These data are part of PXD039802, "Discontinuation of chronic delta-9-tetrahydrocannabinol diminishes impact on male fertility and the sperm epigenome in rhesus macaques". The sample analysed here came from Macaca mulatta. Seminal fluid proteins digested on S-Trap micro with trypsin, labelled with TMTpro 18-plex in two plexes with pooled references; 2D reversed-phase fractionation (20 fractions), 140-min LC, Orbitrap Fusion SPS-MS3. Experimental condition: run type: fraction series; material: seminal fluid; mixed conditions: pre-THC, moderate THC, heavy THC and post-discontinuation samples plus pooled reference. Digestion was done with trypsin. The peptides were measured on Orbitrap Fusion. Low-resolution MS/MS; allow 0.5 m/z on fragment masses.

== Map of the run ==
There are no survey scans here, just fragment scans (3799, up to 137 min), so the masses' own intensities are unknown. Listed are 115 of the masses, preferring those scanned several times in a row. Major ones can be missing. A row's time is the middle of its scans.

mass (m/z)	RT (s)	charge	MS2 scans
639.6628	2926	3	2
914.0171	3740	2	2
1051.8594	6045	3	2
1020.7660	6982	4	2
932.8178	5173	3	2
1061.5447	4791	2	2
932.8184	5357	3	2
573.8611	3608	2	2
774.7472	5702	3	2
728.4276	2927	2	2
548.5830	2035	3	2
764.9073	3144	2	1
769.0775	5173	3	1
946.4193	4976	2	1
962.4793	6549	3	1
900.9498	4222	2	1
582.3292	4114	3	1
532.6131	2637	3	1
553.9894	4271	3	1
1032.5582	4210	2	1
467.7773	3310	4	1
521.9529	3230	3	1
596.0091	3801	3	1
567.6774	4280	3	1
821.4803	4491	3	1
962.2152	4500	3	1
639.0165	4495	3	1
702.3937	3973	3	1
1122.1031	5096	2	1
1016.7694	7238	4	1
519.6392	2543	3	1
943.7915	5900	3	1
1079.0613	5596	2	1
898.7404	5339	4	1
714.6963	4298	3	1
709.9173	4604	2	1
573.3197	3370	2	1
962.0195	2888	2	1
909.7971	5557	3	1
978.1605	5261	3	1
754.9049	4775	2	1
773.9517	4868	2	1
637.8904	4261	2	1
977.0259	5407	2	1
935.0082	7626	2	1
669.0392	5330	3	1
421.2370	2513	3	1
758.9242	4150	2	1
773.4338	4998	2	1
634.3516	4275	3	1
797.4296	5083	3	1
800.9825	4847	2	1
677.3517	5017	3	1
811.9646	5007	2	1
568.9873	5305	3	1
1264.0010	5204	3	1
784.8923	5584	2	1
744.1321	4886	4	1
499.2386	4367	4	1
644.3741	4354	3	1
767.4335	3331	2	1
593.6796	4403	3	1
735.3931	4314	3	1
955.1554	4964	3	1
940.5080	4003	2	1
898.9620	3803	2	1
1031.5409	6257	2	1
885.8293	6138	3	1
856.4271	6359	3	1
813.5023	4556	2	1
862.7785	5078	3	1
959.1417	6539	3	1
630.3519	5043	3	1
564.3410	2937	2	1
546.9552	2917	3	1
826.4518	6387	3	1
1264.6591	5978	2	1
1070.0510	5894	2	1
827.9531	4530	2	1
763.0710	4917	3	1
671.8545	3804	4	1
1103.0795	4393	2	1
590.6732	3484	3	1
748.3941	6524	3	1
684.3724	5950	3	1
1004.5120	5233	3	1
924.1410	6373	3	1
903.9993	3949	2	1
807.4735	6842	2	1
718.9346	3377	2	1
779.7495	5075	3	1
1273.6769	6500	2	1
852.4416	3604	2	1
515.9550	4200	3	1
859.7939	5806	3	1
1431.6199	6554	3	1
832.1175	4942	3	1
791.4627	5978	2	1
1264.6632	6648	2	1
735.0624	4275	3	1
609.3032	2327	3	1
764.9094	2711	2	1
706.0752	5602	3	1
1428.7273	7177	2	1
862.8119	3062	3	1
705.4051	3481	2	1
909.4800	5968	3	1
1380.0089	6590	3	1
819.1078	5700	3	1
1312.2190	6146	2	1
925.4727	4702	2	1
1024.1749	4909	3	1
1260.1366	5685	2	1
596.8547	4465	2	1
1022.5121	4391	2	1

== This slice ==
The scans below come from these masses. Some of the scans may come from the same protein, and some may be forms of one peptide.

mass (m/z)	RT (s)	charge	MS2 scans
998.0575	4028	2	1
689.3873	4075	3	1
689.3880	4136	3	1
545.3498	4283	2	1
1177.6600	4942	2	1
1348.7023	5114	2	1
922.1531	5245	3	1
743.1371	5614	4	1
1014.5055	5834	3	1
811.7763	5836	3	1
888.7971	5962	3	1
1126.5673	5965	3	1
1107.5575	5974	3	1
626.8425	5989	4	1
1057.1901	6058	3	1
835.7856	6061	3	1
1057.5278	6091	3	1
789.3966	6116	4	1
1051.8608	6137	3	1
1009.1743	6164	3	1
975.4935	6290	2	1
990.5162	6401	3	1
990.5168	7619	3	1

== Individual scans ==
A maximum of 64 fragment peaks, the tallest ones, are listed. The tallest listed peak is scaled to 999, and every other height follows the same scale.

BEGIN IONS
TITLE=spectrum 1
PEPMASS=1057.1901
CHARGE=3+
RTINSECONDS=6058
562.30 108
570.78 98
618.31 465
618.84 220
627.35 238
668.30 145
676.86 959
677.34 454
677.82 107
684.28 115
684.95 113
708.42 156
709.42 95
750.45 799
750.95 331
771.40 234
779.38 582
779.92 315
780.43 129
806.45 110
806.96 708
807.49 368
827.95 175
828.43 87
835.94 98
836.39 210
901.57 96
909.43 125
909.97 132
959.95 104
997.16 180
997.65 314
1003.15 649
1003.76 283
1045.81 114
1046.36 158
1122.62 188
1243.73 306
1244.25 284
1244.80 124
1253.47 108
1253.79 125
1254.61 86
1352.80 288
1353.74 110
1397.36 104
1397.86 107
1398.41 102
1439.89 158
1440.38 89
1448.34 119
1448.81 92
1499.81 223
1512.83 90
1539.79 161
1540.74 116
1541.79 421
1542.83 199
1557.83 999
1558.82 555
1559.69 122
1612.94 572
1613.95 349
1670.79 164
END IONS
Candidate: [TMTpro]-AQGFTEDSIVFLPQTDK[TMTpro]C[Carbamidomethyl]M[Oxidation]TEQ (good, 90%)
Annotated peaks:
y5	684.28
y10	1557.83
y10 2+	779.38
y11	1670.79
y11 2+	836.39
y12 2+	909.43
b4	708.42
b9	1253.79
b10	1352.80
b11	1499.81
b11 2+	750.45
b12	1612.94
b12 2+	806.96
b17 2+	1243.73
b19 2+	1397.36
y10-H2O	1539.79
b8-H2O	1122.62
b4 isotope	709.42
b9 isotope	1254.61
b10 isotope	1353.74
y10-H2O isotope	1540.74
y10 isotope	1558.82
b12 isotope	1613.95

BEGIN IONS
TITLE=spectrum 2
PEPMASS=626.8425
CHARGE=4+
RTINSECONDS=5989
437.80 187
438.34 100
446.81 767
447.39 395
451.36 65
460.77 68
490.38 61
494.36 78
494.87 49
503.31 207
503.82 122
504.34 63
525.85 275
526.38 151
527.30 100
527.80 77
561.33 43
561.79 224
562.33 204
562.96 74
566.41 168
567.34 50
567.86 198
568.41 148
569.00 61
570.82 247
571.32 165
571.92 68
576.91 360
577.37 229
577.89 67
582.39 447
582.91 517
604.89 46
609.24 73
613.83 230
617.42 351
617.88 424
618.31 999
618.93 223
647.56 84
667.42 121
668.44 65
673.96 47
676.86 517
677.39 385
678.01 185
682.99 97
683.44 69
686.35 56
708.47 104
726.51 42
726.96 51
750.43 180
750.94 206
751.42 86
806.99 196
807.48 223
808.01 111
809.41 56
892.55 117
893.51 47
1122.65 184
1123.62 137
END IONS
Compared with scan 1, this peptide measures about 665.21 Da lighter. The peaks in common include that scan's b4, b11 2+ and b12 2+. Shifted by that mass, divided by the ion's charge: scan 1's y10 to 892.55 (y5 here), y10 2+ to 446.81 (y5 2+ here), y11 2+ to 503.31 (y6 2+ here), y12 2+ to 576.91 (y7 2+ here).
Candidate: [TMTpro]-AQGFTEDSIVFLPQTDK[TMTpro] (firm, 99%)
Annotated peaks:
y1	451.36
y2	566.41
y3	667.42
y5	892.55
y5 2+	446.81
y6 2+	503.31
y7 2+	576.91
y9 2+	682.99
y10 2+	726.51
b3	561.33
b4	708.47
b5	809.41
b8 2+	570.82
b10 2+	676.86
b11 2+	750.43
b12 2+	806.99
b8-H2O 2+	561.79
b9-H2O 2+	618.31
y2 isotope	567.34
y3 isotope	668.44
y5 isotope	893.51

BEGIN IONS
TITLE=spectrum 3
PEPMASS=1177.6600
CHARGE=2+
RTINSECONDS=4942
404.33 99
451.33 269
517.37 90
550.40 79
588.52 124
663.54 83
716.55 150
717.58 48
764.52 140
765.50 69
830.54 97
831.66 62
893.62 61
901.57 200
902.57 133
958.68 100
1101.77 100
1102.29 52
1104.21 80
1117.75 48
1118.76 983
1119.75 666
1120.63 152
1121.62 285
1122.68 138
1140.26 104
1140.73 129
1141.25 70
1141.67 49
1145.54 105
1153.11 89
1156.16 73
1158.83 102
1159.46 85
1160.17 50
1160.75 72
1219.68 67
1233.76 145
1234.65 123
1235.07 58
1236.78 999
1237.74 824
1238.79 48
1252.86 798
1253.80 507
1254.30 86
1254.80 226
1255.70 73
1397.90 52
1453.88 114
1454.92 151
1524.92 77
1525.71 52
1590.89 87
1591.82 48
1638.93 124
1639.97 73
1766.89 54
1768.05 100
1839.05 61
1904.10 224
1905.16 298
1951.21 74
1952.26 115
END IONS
Candidate: [TMTpro]-VLAQNAGYDPQETLVK[TMTpro] (firm, 99%)
Annotated peaks:
y1	451.33
y2	550.40
y3	663.54
y4	764.52
y5	893.62
y7	1118.76
y8	1233.76
y10	1453.88
y11	1524.92
y12	1638.93
y13	1766.89
y15	1951.21
b1	404.33
b2	517.37
b3	588.52
b4	716.55
b5	830.54
b6	901.57
b7	958.68
b8	1121.62
b9	1236.78
b12	1590.89
b15	1904.10
y7-NH3	1101.77
b9-NH3	1219.68
b4 isotope	717.58
y4 isotope	765.50
b5 isotope	831.66
b6 isotope	902.57
y7 isotope	1119.75
b8 isotope	1122.68
y8 isotope	1234.65
b9 isotope	1237.74
b12 isotope	1591.82
y12 isotope	1639.97
b15 isotope	1905.16

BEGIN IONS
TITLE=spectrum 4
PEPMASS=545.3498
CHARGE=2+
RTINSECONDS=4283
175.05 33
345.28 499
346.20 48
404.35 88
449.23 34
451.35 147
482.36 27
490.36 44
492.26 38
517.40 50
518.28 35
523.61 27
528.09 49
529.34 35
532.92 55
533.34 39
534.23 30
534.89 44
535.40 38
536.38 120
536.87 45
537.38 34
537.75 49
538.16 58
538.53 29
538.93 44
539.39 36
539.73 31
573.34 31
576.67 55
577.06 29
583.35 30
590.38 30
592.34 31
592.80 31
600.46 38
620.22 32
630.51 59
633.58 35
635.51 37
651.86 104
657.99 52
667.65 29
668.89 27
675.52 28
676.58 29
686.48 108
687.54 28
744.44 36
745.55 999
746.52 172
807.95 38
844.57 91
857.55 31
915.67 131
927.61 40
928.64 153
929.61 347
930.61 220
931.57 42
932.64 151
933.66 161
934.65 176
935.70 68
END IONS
Candidate: [TMTpro]-VLLDVAR (firm, 98%)
Annotated peaks:
y3	345.28
y5	573.34
y6	686.48
b1	404.35
b2	517.40
b3	630.51
b4	745.55
b5	844.57
b6	915.67
prec-H2O 2+	536.38
y6 isotope	687.54
b4 isotope	746.52

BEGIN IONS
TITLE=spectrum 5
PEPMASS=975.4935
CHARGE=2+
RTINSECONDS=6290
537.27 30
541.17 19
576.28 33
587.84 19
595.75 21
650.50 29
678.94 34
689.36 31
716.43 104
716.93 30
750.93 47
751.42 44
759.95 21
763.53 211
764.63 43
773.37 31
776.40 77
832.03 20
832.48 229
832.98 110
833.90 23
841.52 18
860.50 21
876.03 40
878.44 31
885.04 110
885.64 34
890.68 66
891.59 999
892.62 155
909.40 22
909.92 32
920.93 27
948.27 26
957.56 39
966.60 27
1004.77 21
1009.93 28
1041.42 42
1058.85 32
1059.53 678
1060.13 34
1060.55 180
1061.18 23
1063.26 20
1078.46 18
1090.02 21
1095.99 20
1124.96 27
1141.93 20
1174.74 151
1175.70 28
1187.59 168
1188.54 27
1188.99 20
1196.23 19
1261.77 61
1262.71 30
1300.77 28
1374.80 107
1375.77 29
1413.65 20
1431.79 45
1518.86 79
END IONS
Candidate: [TMTpro]-TMLLQPGESLGSYSY (firm, 99%)
Annotated peaks:
y5	576.28
y6	689.36
y7	776.40
y10	1059.53
y11	1187.59
y12	1300.77
b2	537.27
b3	650.50
b4	763.53
b5	891.59
b8	1174.74
b9	1261.77
b10	1374.80
b11	1431.79
b12	1518.86
y10-H2O	1041.42
prec-H2O 2+	966.60
b4 isotope	764.63
b5 isotope	892.62
b8 isotope	1175.70
y11 isotope	1188.54
b9 isotope	1262.71
b10 isotope	1375.77

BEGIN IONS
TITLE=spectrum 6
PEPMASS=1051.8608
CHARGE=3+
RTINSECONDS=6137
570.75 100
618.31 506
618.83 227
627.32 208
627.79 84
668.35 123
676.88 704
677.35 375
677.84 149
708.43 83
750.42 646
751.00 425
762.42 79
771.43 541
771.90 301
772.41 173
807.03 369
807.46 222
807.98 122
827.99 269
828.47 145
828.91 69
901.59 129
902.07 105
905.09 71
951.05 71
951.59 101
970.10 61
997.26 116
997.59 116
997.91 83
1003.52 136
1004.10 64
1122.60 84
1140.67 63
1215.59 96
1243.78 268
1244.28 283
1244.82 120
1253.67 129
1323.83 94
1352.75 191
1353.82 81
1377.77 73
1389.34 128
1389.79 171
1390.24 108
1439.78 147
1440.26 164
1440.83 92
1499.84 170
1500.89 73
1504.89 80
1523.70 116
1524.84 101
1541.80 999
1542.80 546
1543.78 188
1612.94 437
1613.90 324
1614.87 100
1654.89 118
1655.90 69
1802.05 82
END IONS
Relative to scan 1, the neutral mass is about 15.99 Da lighter. The peaks in common include scan 1's b4, b9, b10, b11, b11 2+, b12, b12 2+ and b17 2+. Moved by the same mass, divided by the ion's charge: scan 1's b19 2+ to 1389.34, y5 to 668.35, y10 to 1541.80, y10 2+ to 771.43, y11 to 1654.89.
Candidate: [TMTpro]-AQGFTEDSIVFLPQTDK[TMTpro]C[Carbamidomethyl]MTEQ (firm, 99%)
Annotated peaks:
y5	668.35
y7	1215.59
y10	1541.80
y10 2+	771.43
y11	1654.89
y11 2+	827.99
y12	1802.05
y12 2+	901.59
y13 2+	951.05
b4	708.43
b8	1140.67
b9	1253.67
b10	1352.75
b10 2+	676.88
b11	1499.84
b11 2+	750.42
b12	1612.94
b12 2+	807.03
b15 2+	970.10
b17 2+	1243.78
b18 2+	1323.83
b19 2+	1389.34
b20 2+	1439.78
y10-H2O	1523.70
y10-H2O 2+	762.42
b8-H2O	1122.60
b10 isotope	1353.82
b11 isotope	1500.89
y10-H2O isotope	1524.84
y10 isotope	1542.80
b12 isotope	1613.90
y11 isotope	1655.90

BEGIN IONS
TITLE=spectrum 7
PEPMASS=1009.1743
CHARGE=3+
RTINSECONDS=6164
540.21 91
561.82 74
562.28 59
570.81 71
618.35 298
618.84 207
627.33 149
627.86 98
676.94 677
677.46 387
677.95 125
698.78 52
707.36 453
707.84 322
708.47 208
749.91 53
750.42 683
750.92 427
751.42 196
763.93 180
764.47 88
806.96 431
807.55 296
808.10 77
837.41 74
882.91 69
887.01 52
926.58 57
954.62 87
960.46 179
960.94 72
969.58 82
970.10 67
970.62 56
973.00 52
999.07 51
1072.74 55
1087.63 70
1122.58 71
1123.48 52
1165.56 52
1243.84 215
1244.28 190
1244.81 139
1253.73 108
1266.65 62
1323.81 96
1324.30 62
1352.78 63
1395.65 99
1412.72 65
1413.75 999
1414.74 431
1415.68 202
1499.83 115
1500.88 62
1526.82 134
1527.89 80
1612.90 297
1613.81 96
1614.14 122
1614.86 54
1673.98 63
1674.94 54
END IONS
Against scan 6, the neutral mass is about 128.06 Da lighter. The peaks in common include scan 6's b10 2+, b11, b11 2+, b12, b12 2+, b15 2+, b17 2+ and b18 2+. Shifted by that mass, divided by the ion's charge: scan 6's y5 to 540.21 (y4 here), y7 to 1087.63 (y6 here), y10 to 1413.75 (y9 here), y10 2+ to 707.36 (y9 2+ here), y11 to 1526.82 (y10 here).
Candidate: [TMTpro]-AQGFTEDSIVFLPQTDK[TMTpro]C[Carbamidomethyl]MTE (good, 90%)
Annotated peaks:
y4	540.21
y6	1087.63
y9	1413.75
y9 2+	707.36
y10	1526.82
y10 2+	763.93
y11	1673.98
y11 2+	837.41
y12 2+	887.01
b9	1253.73
b9 2+	627.33
b10	1352.78
b10 2+	676.94
b11	1499.83
b11 2+	750.42
b12	1612.90
b12 2+	806.96
b15 2+	970.10
b17 2+	1243.84
b18 2+	1323.81
y5-H2O	954.62
y9-H2O	1395.65
b8-H2O	1122.58
y9 isotope	1414.74
b11 isotope	1500.88
y10 isotope	1527.89
b12 isotope	1613.81
y11 isotope	1674.94

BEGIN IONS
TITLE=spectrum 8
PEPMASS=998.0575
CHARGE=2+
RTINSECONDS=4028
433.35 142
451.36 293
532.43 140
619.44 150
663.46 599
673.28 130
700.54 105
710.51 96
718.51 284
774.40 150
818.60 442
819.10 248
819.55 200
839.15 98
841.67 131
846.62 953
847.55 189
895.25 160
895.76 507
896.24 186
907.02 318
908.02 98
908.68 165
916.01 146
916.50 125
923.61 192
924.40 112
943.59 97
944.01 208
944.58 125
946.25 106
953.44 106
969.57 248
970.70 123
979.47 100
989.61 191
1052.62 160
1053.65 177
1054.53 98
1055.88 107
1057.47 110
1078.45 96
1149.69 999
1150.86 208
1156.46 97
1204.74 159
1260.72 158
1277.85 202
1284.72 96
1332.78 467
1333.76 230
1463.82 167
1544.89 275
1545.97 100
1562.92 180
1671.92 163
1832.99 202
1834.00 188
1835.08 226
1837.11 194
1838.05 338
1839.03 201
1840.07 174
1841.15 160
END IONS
Candidate: [TMTpro]-QVSVQPNFQPDK[TMTpro] (firm, 99%)
Annotated peaks:
y1	451.36
y3	663.46
y6	1052.62
y7	1149.69
y8	1277.85
y10	1463.82
y11	1562.92
b1	433.35
b2	532.43
b3	619.44
b4	718.51
b5	846.62
b6	943.59
b8	1204.74
b9	1332.78
b11	1544.89
y4-NH3	774.40
y8-NH3	1260.72
b4-H2O	700.54
a5	818.60
b5 isotope	847.55
y7 isotope	1150.86
b9 isotope	1333.76
b11 isotope	1545.97

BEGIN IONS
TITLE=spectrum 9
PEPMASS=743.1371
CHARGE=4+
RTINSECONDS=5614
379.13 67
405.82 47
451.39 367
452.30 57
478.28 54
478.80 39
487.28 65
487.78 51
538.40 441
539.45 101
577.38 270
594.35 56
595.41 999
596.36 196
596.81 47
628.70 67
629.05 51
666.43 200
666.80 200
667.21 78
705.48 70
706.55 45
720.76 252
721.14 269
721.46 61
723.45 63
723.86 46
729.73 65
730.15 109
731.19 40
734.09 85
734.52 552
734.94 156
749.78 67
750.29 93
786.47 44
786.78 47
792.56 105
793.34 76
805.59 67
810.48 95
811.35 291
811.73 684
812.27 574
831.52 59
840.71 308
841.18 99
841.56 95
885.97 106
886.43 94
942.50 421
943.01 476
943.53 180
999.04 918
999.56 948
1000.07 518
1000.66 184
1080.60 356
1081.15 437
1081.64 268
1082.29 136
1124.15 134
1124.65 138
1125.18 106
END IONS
Candidate: [TMTpro]-SVSVVETDYDHYALLYSQGSK[TMTpro] (good, 90%)
Annotated peaks:
y1	451.39
y2	538.40
y3	595.41
y4	723.45
y5	810.48
y5 2+	405.82
y6 2+	487.28
b13 2+	885.97
b14 2+	942.50
b15 2+	999.04
b16 2+	1080.60
b17 2+	1124.15
y3-H2O	577.38
y4-H2O	705.48
y1 isotope	452.30
y2 isotope	539.45
y3 isotope	596.36

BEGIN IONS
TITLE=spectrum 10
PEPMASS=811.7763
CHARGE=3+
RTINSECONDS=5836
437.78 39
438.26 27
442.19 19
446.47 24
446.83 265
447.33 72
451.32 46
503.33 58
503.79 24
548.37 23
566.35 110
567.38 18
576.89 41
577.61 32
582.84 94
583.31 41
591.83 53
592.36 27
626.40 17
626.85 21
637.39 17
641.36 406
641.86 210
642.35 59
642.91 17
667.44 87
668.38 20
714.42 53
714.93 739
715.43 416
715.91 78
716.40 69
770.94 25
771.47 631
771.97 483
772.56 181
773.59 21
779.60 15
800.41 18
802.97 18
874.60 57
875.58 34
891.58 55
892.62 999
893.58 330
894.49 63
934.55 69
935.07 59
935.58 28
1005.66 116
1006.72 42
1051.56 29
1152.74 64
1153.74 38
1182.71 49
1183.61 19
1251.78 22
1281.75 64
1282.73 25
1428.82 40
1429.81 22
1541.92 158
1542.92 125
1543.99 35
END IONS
Compared with scan 2, the neutral mass is about 71.03 Da lighter. Recurring here: that scan's y1, y2, y3, y5, y5 2+, y6 2+ and y7 2+. Shifted by that mass, divided by the ion's charge: scan 2's b4 to 637.39 (b3 here), b10 2+ to 641.36 (b9 2+ here), b11 2+ to 714.93 (b10 2+ here), b12 2+ to 771.47 (b11 2+ here).
Candidate: [TMTpro]-QGFTEDSIVFLPQTDK[TMTpro] (firm, 99%)
Annotated peaks:
y1	451.32
y2	566.35
y3	667.44
y5	892.62
y5 2+	446.83
y6	1005.66
y6 2+	503.33
y7	1152.74
y7 2+	576.89
y8	1251.78
b3	637.39
b8	1182.71
b8 2+	591.83
b9	1281.75
b9 2+	641.36
b10	1428.82
b10 2+	714.93
b11	1541.92
b11 2+	771.47
b14 2+	934.55
y2-H2O	548.37
y5-H2O	874.60
b7-H2O	1051.56
b8-H2O 2+	582.84
y2 isotope	567.38
y3 isotope	668.38
y5 isotope	893.58
y6 isotope	1006.72
y7 isotope	1153.74
b8 isotope	1183.61
b9 isotope	1282.73
b10 isotope	1429.81
b11 isotope	1542.92

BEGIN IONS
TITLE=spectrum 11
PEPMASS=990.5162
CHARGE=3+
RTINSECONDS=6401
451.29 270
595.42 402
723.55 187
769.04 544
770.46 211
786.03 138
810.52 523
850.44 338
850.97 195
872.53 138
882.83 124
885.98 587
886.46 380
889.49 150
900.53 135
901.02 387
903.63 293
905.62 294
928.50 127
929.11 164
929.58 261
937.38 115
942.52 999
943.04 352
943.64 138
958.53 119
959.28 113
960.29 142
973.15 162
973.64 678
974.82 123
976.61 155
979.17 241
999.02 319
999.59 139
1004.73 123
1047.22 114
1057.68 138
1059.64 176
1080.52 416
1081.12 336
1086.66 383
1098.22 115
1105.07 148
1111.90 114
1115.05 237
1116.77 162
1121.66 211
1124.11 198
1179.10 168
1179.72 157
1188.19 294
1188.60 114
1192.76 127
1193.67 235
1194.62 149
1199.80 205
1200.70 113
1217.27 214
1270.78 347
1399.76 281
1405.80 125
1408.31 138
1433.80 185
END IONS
Same neutral mass as scan 9, in a different charge state, but 13 min later. Recurring here: that scan's b14 2+, b15 2+, b16 2+, b17 2+, y1, y3, y4 and y5.
Candidate: [TMTpro]-SVSVVETDYDHYALLYSQGSK[TMTpro] (firm, 99%)
Annotated peaks:
y1	451.29
y3	595.42
y4	723.55
y5	810.52
y6	973.64
y7	1086.66
y8	1199.80
y9	1270.78
y10	1433.80
y11 2+	786.03
b6	905.62
b8	1121.66
b10	1399.76
b11 2+	769.04
b12 2+	850.44
b13 2+	885.98
b14 2+	942.52
b15 2+	999.02
b16 2+	1080.52
b17 2+	1124.11
b18-H2O 2+	1179.10
y6 isotope	974.82
y8 isotope	1200.70

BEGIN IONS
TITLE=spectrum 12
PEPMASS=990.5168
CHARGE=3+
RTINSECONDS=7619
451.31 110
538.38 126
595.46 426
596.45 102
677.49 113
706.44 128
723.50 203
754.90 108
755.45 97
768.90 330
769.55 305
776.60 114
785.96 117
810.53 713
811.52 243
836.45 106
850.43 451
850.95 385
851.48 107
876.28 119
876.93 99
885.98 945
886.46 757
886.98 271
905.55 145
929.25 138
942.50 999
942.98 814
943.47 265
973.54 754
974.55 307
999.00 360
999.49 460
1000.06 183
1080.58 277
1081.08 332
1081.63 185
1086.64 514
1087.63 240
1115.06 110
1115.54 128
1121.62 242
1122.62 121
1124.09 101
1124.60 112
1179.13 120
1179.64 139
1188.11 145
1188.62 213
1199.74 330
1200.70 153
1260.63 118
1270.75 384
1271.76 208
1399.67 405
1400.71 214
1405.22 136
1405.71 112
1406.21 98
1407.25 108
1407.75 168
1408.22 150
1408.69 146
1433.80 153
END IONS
The same precursor as scan 11, but 20 min later. The peaks in common include scan 11's y4, y5, y6, y7, y8, y9, y10 and y11 2+.
Candidate: [TMTpro]-SVSVVETDYDHYALLYSQGSK[TMTpro] (firm, 99%)
Annotated peaks:
y1	451.31
y2	538.38
y3	595.46
y4	723.50
y5	810.53
y6	973.54
y7	1086.64
y8	1199.74
y9	1270.75
y10	1433.80
y11 2+	785.96
b4	677.49
b5	776.60
b6	905.55
b8	1121.62
b10	1399.67
b11 2+	768.90
b12 2+	850.43
b13 2+	885.98
b14 2+	942.50
b15 2+	999.49
b16 2+	1080.58
b17 2+	1124.09
y4-NH3	706.44
b13-H2O 2+	876.93
b17-H2O 2+	1115.06
b18-H2O 2+	1179.13
y3 isotope	596.45
y5 isotope	811.52
y6 isotope	974.55
y7 isotope	1087.63
b8 isotope	1122.62
y8 isotope	1200.70
y9 isotope	1271.76
b10 isotope	1400.71

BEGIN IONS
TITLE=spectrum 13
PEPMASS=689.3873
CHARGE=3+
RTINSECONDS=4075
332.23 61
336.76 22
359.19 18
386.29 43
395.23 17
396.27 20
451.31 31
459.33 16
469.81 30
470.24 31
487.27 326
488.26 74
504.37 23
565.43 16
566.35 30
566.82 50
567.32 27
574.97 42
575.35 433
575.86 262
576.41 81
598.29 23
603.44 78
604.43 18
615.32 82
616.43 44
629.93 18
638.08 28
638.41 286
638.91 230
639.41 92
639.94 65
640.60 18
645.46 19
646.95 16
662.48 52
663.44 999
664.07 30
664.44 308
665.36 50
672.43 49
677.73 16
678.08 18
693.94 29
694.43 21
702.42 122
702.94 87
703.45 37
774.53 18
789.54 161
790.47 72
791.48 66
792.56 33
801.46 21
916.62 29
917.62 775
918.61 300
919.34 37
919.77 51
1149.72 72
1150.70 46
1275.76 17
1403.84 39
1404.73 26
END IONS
Relative to scan 8, this peptide measures about 71.04 Da heavier. Recurring here: that scan's y1, y3 and y7. Shifted by that mass: scan 8's b1 to 504.37 (b2 here), b2 to 603.44 (b3 here), b4 to 789.54 (b5 here), b5 to 917.62 (b6 here), b8 to 1275.76 (b9 here).
Candidate: [TMTpro]-AQVSVQPNFQPDK[TMTpro] (firm, 99%)
Annotated peaks:
y1	451.31
y2	566.35
y3	663.44
y3 2+	332.23
y5 2+	469.81
y7	1149.72
b2	504.37
b3	603.44
b5	789.54
b6	917.62
b9	1275.76
b9 2+	638.41
b10	1403.84
b10 2+	702.42
b2-NH3	487.27
b4-H2O	672.43
a4	662.48
y7 2+ or a3	575.35
b2-NH3 isotope	488.26
b3 isotope	604.43
b5 isotope	790.47
b6 isotope	918.61
y7 isotope	1150.70
b10 isotope	1404.73

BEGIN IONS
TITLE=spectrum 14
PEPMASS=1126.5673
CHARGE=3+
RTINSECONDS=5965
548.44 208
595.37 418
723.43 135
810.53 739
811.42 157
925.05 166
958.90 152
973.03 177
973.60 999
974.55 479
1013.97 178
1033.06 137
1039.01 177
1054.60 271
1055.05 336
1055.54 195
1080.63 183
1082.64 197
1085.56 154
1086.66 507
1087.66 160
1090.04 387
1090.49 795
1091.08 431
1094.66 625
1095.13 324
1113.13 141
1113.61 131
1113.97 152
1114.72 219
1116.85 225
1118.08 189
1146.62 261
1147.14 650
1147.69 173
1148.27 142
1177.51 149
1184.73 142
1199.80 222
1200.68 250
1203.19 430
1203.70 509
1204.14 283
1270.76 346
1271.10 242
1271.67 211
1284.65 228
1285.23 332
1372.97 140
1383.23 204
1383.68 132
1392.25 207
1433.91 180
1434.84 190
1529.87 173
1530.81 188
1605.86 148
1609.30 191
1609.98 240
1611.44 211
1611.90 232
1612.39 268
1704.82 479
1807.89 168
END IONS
Compared with scan 12, the neutral mass is about 408.15 Da heavier. Recurring here: scan 12's y3, y4, y5, y6, y7, y8, y9 and y10. Shifted by that mass, divided by the ion's charge: that scan's b4 to 1085.56 (b8 here), b5 to 1184.73 (b9 here), b8 to 1529.87 (b12 here), b10 to 1807.89 (b14 here), b11 2+ to 973.03 (b15 2+ here).
Candidate: [TMTpro]-GSTYSVSVVETDYDHYALLYSQGSK[TMTpro] (firm, 99%)
Annotated peaks:
y3	595.37
y4	723.43
y5	810.53
y6	973.60
y7	1086.66
y8	1199.80
y9	1270.76
y10	1433.91
y13 2+	925.05
y15 2+	1033.06
b8	1085.56
b9	1184.73
b12	1529.87
b14	1807.89
b15 2+	973.03
b16 2+	1054.60
b17 2+	1090.49
b18 2+	1146.62
b19 2+	1203.19
b20 2+	1284.65
b22 2+	1392.25
b22-H2O 2+	1383.23
y5 isotope	811.42
y6 isotope	974.55
y7 isotope	1087.66
y10 isotope	1434.84
b12 isotope	1530.81

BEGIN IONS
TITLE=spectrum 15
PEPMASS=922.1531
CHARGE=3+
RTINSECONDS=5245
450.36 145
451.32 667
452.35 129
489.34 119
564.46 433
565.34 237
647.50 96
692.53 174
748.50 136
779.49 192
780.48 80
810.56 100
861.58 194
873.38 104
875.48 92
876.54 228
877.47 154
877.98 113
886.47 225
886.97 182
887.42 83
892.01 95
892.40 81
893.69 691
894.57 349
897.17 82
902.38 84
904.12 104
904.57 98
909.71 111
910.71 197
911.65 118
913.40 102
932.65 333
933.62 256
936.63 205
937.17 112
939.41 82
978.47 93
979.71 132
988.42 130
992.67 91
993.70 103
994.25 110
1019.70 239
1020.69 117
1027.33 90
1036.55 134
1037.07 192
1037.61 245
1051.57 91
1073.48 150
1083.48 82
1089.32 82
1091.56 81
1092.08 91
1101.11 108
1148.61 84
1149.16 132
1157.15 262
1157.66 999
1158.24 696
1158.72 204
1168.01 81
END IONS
Candidate: [TMTpro]-ALGTTLASC[Carbamidomethyl]QDSDFVNSQIK[TMTpro] at M+1 (tentative, 50%); else [TMTpro]-ALGTTLASC[Carbamidomethyl]Q[Deamidated]DSDFVNSQIK[TMTpro] (speculative, 35%)
The extra dalton could be deamidation or an isotope peak.
Annotated peaks under the best match:
y1	451.32
y2	564.46
y3	692.53
y4	779.49
y5	893.69
y6	992.67
b2	489.34
b4	647.50
b5	748.50
b6	861.58
b7	932.65
b8	1019.70
b14 2+	886.47
b17 2+	1036.55
b19 2+	1157.15
y5-NH3	876.54
y1 isotope	452.35
y4 isotope	780.48
y5-NH3 isotope	877.47
y5 isotope	894.57
b8 isotope	1020.69

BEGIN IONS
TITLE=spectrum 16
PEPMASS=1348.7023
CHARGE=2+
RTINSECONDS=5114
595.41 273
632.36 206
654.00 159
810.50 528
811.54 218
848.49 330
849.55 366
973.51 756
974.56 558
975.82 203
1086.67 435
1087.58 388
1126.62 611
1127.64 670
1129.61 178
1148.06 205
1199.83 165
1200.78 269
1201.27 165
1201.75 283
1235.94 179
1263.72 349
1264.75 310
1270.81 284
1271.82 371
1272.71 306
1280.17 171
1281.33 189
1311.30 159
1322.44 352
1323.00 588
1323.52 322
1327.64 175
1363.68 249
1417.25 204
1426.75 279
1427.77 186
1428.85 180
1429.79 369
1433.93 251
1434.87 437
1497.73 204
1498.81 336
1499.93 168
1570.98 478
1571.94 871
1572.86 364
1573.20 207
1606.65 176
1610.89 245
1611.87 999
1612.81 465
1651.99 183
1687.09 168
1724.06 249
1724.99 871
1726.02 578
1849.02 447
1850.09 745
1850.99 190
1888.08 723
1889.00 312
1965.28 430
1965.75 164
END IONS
Against scan 11, the neutral mass is about 273.14 Da lighter. The peaks in common include scan 11's y3, y5, y6, y7, y8, y9 and y10. Moved by the same mass: scan 11's b6 to 632.36 (b3 here), b8 to 848.49 (b5 here), b10 to 1126.62 (b7 here).
Candidate: [TMTpro]-VVETDYDHYALLYSQGSK[TMTpro] (firm, 99%)
Annotated peaks:
y3	595.41
y5	810.50
y6	973.51
y7	1086.67
y8	1199.83
y9	1270.81
y10	1433.93
y11	1570.98
y13	1849.02
b3	632.36
b5	848.49
b7	1126.62
b8	1263.72
b9	1426.75
b10	1497.73
b11	1610.89
b12	1724.06
y5 isotope	811.54
y6 isotope	974.56
b8 isotope	1264.75
b9 isotope	1427.77

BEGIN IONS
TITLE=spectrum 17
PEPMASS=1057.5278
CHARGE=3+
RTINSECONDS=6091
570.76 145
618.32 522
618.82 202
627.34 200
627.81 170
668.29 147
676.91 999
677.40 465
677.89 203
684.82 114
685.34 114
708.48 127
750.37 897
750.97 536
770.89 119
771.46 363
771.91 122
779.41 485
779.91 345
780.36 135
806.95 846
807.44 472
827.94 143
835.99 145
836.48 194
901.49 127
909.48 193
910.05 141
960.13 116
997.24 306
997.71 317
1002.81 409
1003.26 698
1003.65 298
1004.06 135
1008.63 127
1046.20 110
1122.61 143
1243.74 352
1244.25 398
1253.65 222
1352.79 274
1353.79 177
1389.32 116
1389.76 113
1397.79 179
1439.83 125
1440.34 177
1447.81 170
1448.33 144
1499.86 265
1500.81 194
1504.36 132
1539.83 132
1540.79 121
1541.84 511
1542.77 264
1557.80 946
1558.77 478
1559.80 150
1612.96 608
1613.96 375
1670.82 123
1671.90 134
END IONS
Candidate: [TMTpro]-AQGFTEDSIVFLPQTDK[TMTpro]C[Carbamidomethyl]M[Oxidation]TEQ at M+1 (good, 90%)
Annotated peaks:
y10	1557.80
y10 2+	779.41
y11	1670.82
y11 2+	835.99
y12 2+	909.48
b4	708.48
b9	1253.65
b10	1352.79
b11	1499.86
b11 2+	750.37
b12	1612.96
b12 2+	806.95
b17 2+	1243.74
b20 2+	1447.81
y10-H2O	1539.83
b8-H2O	1122.61
b10 isotope	1353.79
b11 isotope	1500.81
y10-H2O isotope	1540.79
y10 isotope	1558.77
b12 isotope	1613.96
y11 isotope	1671.90

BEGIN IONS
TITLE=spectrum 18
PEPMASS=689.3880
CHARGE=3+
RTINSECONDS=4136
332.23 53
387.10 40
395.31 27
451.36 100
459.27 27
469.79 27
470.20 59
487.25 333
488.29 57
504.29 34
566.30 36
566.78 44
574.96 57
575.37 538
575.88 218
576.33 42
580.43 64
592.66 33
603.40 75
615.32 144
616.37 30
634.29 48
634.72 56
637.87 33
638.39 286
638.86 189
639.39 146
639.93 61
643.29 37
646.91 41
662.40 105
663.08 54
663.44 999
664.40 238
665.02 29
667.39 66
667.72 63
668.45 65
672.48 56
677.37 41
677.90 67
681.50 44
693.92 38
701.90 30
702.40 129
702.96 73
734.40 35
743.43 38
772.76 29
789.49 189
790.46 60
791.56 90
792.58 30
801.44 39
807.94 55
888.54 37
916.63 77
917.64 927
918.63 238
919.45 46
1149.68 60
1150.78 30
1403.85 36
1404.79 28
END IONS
Same precursor as scan 13. Shared peaks include scan 13's b9 2+, b10, b10 2+, y1, y3, y3 2+, y5 2+ and y7.
Candidate: [TMTpro]-AQVSVQPNFQPDK[TMTpro] (firm, 99%)
Annotated peaks:
y1	451.36
y3	663.44
y3 2+	332.23
y4	791.56
y5 2+	469.79
y7	1149.68
b2	504.29
b3	603.40
b5	789.49
b6	917.64
b6 2+	459.27
b9 2+	638.39
b10	1403.85
b10 2+	702.40
b2-NH3	487.25
b4-H2O	672.48
a4	662.40
a3 or y7 2+	575.37
b2-NH3 isotope	488.29
y3 isotope	664.40
b5 isotope	790.46
y4 isotope	792.58
b6 isotope	918.63
y7 isotope	1150.78
b10 isotope	1404.79

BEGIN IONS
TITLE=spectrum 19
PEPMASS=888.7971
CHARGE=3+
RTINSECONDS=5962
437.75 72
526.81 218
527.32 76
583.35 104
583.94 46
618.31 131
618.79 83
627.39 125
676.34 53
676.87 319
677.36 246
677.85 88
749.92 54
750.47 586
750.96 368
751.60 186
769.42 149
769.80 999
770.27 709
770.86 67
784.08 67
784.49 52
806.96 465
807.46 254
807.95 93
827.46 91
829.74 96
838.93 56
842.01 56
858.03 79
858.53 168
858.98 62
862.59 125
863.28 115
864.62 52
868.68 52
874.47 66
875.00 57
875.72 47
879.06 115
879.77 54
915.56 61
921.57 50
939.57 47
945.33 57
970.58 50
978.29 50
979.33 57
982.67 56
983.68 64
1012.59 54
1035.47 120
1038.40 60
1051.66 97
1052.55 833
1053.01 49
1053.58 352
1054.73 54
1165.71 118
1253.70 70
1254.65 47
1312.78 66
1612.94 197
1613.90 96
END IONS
Against scan 2, this peptide measures about 160.03 Da heavier. Recurring here: that scan's b10 2+ and b11 2+. Shifted by that mass, divided by the ion's charge: that scan's y3 to 827.46 (y4 here), y5 to 1052.55 (y6 here), y5 2+ to 526.81 (y6 2+ here), y6 2+ to 583.35 (y7 2+ here).
Candidate: [TMTpro]-AQGFTEDSIVFLPQTDK[TMTpro]C[Carbamidomethyl] (good, 90%)
Annotated peaks:
y4	827.46
y6	1052.55
y6 2+	526.81
y7	1165.71
y7 2+	583.35
y8	1312.78
y14 2+	979.33
b9	1253.70
b9 2+	627.39
b10 2+	676.87
b11 2+	750.47
b12	1612.94
b6-NH3	921.57
b9-H2O 2+	618.31
b7-H2O or y6-NH3	1035.47
b9 isotope	1254.65
b12 isotope	1613.90

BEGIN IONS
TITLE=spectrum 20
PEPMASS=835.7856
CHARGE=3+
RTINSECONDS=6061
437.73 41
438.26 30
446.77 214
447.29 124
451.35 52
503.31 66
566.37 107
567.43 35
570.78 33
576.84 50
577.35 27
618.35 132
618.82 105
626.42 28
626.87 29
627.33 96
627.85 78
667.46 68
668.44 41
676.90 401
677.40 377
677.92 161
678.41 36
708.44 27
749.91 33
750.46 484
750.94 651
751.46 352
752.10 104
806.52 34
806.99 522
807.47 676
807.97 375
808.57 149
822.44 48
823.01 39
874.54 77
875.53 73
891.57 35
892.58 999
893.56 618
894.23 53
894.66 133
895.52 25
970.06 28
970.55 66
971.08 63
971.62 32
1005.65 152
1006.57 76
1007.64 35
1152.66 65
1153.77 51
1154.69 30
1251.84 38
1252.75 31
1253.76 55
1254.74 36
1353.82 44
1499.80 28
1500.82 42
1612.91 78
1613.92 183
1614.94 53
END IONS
Candidate: [TMTpro]-AQGFTEDSIVFLPQTDK[TMTpro] at M+1 (tentative, 60%); else [TMTpro]-AQ[Deamidated]GFTEDSIVFLPQTDK[TMTpro] (speculative, 10%)
The extra dalton could be deamidation or an isotope peak.
Annotated peaks under the best match:
y1	451.35
y2	566.37
y3	667.46
y5	892.58
y5 2+	446.77
y6	1005.65
y6 2+	503.31
y7	1152.66
y7 2+	576.84
y8	1251.84
y8 2+	626.42
b4	708.44
b8 2+	570.78
b9	1253.76
b9 2+	627.33
b10 2+	676.90
b11	1499.80
b11 2+	750.46
b12	1612.91
b12 2+	806.99
b15 2+	970.06
y5-H2O	874.54
b9-H2O 2+	618.35
y2 isotope	567.43
y5 isotope	893.56
y6 isotope	1006.57
y7 isotope	1153.77
y8 isotope	1252.75
b9 isotope	1254.74

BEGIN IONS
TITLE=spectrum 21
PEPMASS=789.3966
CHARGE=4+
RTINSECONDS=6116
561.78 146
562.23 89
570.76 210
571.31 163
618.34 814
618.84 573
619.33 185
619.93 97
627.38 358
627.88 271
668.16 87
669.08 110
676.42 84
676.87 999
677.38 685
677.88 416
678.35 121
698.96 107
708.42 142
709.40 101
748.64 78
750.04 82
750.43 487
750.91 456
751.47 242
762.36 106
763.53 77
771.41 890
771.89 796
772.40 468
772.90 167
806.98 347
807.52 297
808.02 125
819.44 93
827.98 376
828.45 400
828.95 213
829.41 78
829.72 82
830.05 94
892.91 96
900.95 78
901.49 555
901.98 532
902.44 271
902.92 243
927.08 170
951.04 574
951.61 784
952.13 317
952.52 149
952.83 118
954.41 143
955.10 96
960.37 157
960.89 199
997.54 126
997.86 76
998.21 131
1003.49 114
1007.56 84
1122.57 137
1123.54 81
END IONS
Candidate: [TMTpro]-AQGFTEDSIVFLPQTDK[TMTpro]C[Carbamidomethyl]MTEQ at M+1 (fair, 80%); else [TMTpro]-AQGFTEDSIVFLPQTDK[TMTpro]C[Carbamidomethyl]MTEQ[Deamidated] (speculative, 5%)
The extra dalton could be deamidation or an isotope peak.
Annotated peaks under the best match:
y5	668.16
y11 2+	827.98
y12 2+	901.49
y13 2+	951.04
y14 2+	1007.56
b4	708.42
b11 2+	750.43
b12 2+	806.98
b8-H2O	1122.57
b8-H2O isotope	1123.54

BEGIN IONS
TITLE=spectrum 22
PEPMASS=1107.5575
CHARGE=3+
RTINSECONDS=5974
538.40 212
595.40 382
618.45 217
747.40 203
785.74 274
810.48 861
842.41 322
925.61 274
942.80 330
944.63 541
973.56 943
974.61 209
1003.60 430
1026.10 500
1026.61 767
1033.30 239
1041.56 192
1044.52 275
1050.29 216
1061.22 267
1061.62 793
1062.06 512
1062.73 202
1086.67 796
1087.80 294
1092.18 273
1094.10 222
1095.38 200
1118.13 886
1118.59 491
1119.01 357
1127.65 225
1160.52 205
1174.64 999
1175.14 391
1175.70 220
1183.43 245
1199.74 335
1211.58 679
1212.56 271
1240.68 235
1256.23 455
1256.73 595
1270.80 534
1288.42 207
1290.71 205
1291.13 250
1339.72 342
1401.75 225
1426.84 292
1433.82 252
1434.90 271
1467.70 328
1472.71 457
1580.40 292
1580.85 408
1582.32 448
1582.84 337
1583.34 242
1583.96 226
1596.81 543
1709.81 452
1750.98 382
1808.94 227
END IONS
Against scan 14, this peptide measures about 57.03 Da lighter. The peaks in common include that scan's y3, y5, y6, y7, y8, y9, y10 and y15 2+. Shifted by that mass, divided by the ion's charge: scan 14's b9 to 1127.65 (b8 here), b12 to 1472.71 (b11 here), b14 to 1750.98 (b13 here), b15 2+ to 944.63 (b14 2+ here), b16 2+ to 1026.10 (b15 2+ here).
Candidate: [TMTpro]-STYSVSVVETDYDHYALLYSQGSK[TMTpro] (good, 90%)
Annotated peaks:
y2	538.40
y3	595.40
y5	810.48
y6	973.56
y7	1086.67
y8	1199.74
y9	1270.80
y10	1433.82
y15 2+	1033.30
b5	842.41
b8	1127.65
b9	1256.73
b11	1472.71
b13	1750.98
b14 2+	944.63
b15 2+	1026.10
b16 2+	1061.62
b17 2+	1118.13
b18 2+	1174.64
b19 2+	1256.23
b10-H2O	1339.72
b20-H2O 2+	1290.71
b23-H2O 2+	1426.84
y6 isotope	974.61
y7 isotope	1087.80
y10 isotope	1434.90

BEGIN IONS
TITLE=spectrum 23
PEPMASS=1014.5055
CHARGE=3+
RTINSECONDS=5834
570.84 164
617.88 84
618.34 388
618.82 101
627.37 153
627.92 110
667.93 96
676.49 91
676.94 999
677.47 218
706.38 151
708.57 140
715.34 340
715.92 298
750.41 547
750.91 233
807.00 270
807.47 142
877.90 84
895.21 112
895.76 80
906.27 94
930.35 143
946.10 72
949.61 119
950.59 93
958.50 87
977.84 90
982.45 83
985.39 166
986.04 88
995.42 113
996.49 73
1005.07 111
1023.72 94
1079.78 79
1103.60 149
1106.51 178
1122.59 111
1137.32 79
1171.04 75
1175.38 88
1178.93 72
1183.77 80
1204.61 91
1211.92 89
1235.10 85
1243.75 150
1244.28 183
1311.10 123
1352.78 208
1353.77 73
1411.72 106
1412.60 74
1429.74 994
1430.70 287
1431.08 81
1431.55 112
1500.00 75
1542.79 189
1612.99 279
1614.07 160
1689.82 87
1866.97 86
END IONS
Against scan 7, this peptide measures about 15.99 Da heavier. Shared peaks include that scan's b10, b10 2+, b11, b11 2+, b12, b12 2+ and b17 2+. Moved by the same mass, divided by the ion's charge: that scan's y6 to 1103.60, y9 to 1429.74, y9 2+ to 715.34, y10 to 1542.79, y11 to 1689.82.
Candidate: [TMTpro]-AQGFTEDSIVFLPQTDK[TMTpro]C[Carbamidomethyl]M[Oxidation]TE (good, 90%)
Annotated peaks:
y6	1103.60
y7	1204.61
y9	1429.74
y9 2+	715.34
y10	1542.79
y11	1689.82
y12 2+	895.21
y14 2+	995.42
b4	708.57
b10	1352.78
b10 2+	676.94
b11	1500.00
b11 2+	750.41
b12	1612.99
b12 2+	807.00
b17 2+	1243.75
y9-H2O	1411.72
y14-H2O 2+	986.04
b8-H2O	1122.59
b10-H2O 2+	667.93
b10 isotope	1353.77
y9-H2O isotope	1412.60
y9 isotope	1430.70
b12 isotope	1614.07

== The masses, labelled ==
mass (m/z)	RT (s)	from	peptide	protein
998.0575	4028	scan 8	[TMTpro]-QVSVQPNFQPDK[TMTpro]	PTGDS
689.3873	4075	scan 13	[TMTpro]-AQVSVQPNFQPDK[TMTpro]	PTGDS
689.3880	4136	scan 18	[TMTpro]-AQVSVQPNFQPDK[TMTpro]	PTGDS
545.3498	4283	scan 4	[TMTpro]-VLLDVAR	CCT6B
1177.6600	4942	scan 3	[TMTpro]-VLAQNAGYDPQETLVK[TMTpro]	CCT6B
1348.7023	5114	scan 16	[TMTpro]-VVETDYDHYALLYSQGSK[TMTpro]	PTGDS
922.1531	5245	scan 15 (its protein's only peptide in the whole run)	[TMTpro]-ALGTTLASC[Carbamidomethyl]QDSDFVNSQIK[TMTpro] at M+1 (uncertain)	MROH2B (rests on one peptide)
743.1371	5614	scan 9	[TMTpro]-SVSVVETDYDHYALLYSQGSK[TMTpro]	PTGDS
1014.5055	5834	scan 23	[TMTpro]-AQGFTEDSIVFLPQTDK[TMTpro]C[Carbamidomethyl]M[Oxidation]TE	PTGDS
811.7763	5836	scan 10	[TMTpro]-QGFTEDSIVFLPQTDK[TMTpro]	PTGDS
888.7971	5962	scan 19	[TMTpro]-AQGFTEDSIVFLPQTDK[TMTpro]C[Carbamidomethyl]	PTGDS
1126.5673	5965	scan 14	[TMTpro]-GSTYSVSVVETDYDHYALLYSQGSK[TMTpro]	PTGDS
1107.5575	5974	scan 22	[TMTpro]-STYSVSVVETDYDHYALLYSQGSK[TMTpro]	PTGDS
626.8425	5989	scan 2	[TMTpro]-AQGFTEDSIVFLPQTDK[TMTpro]	PTGDS
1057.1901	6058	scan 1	[TMTpro]-AQGFTEDSIVFLPQTDK[TMTpro]C[Carbamidomethyl]M[Oxidation]TEQ	PTGDS
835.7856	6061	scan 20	[TMTpro]-AQGFTEDSIVFLPQTDK[TMTpro] at M+1 (uncertain)	PTGDS, if the peptide is right
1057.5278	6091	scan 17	[TMTpro]-AQGFTEDSIVFLPQTDK[TMTpro]C[Carbamidomethyl]M[Oxidation]TEQ at M+1	PTGDS
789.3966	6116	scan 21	[TMTpro]-AQGFTEDSIVFLPQTDK[TMTpro]C[Carbamidomethyl]MTEQ at M+1 (uncertain)	PTGDS
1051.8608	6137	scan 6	[TMTpro]-AQGFTEDSIVFLPQTDK[TMTpro]C[Carbamidomethyl]MTEQ	PTGDS
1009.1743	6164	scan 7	[TMTpro]-AQGFTEDSIVFLPQTDK[TMTpro]C[Carbamidomethyl]MTE	PTGDS
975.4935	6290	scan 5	[TMTpro]-TMLLQPGESLGSYSY	PTGDS
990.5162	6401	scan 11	[TMTpro]-SVSVVETDYDHYALLYSQGSK[TMTpro]	PTGDS
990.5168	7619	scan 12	[TMTpro]-SVSVVETDYDHYALLYSQGSK[TMTpro]	PTGDS

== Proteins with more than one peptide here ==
- Scans 1, 2, 5, 6, 7, 8, 9, 10, 11, 12, 13, 14, 16, 17, 18, 19, 21, 22 and 23: 12 peptides of Prostaglandin-H2 D-isomerase (PTGDS, F7EEW0). These scans cover residues 26-38, 93-107, 113-137 and 169-190 of its 190 residues. Scan 20 may belong here too.
- Scans 3 and 4: 2 peptides of Chaperonin containing TCP1 subunit 6B (CCT6B, A0A1D5QC11). These scans cover residues 147-153 and 450-465 of its 531 residues.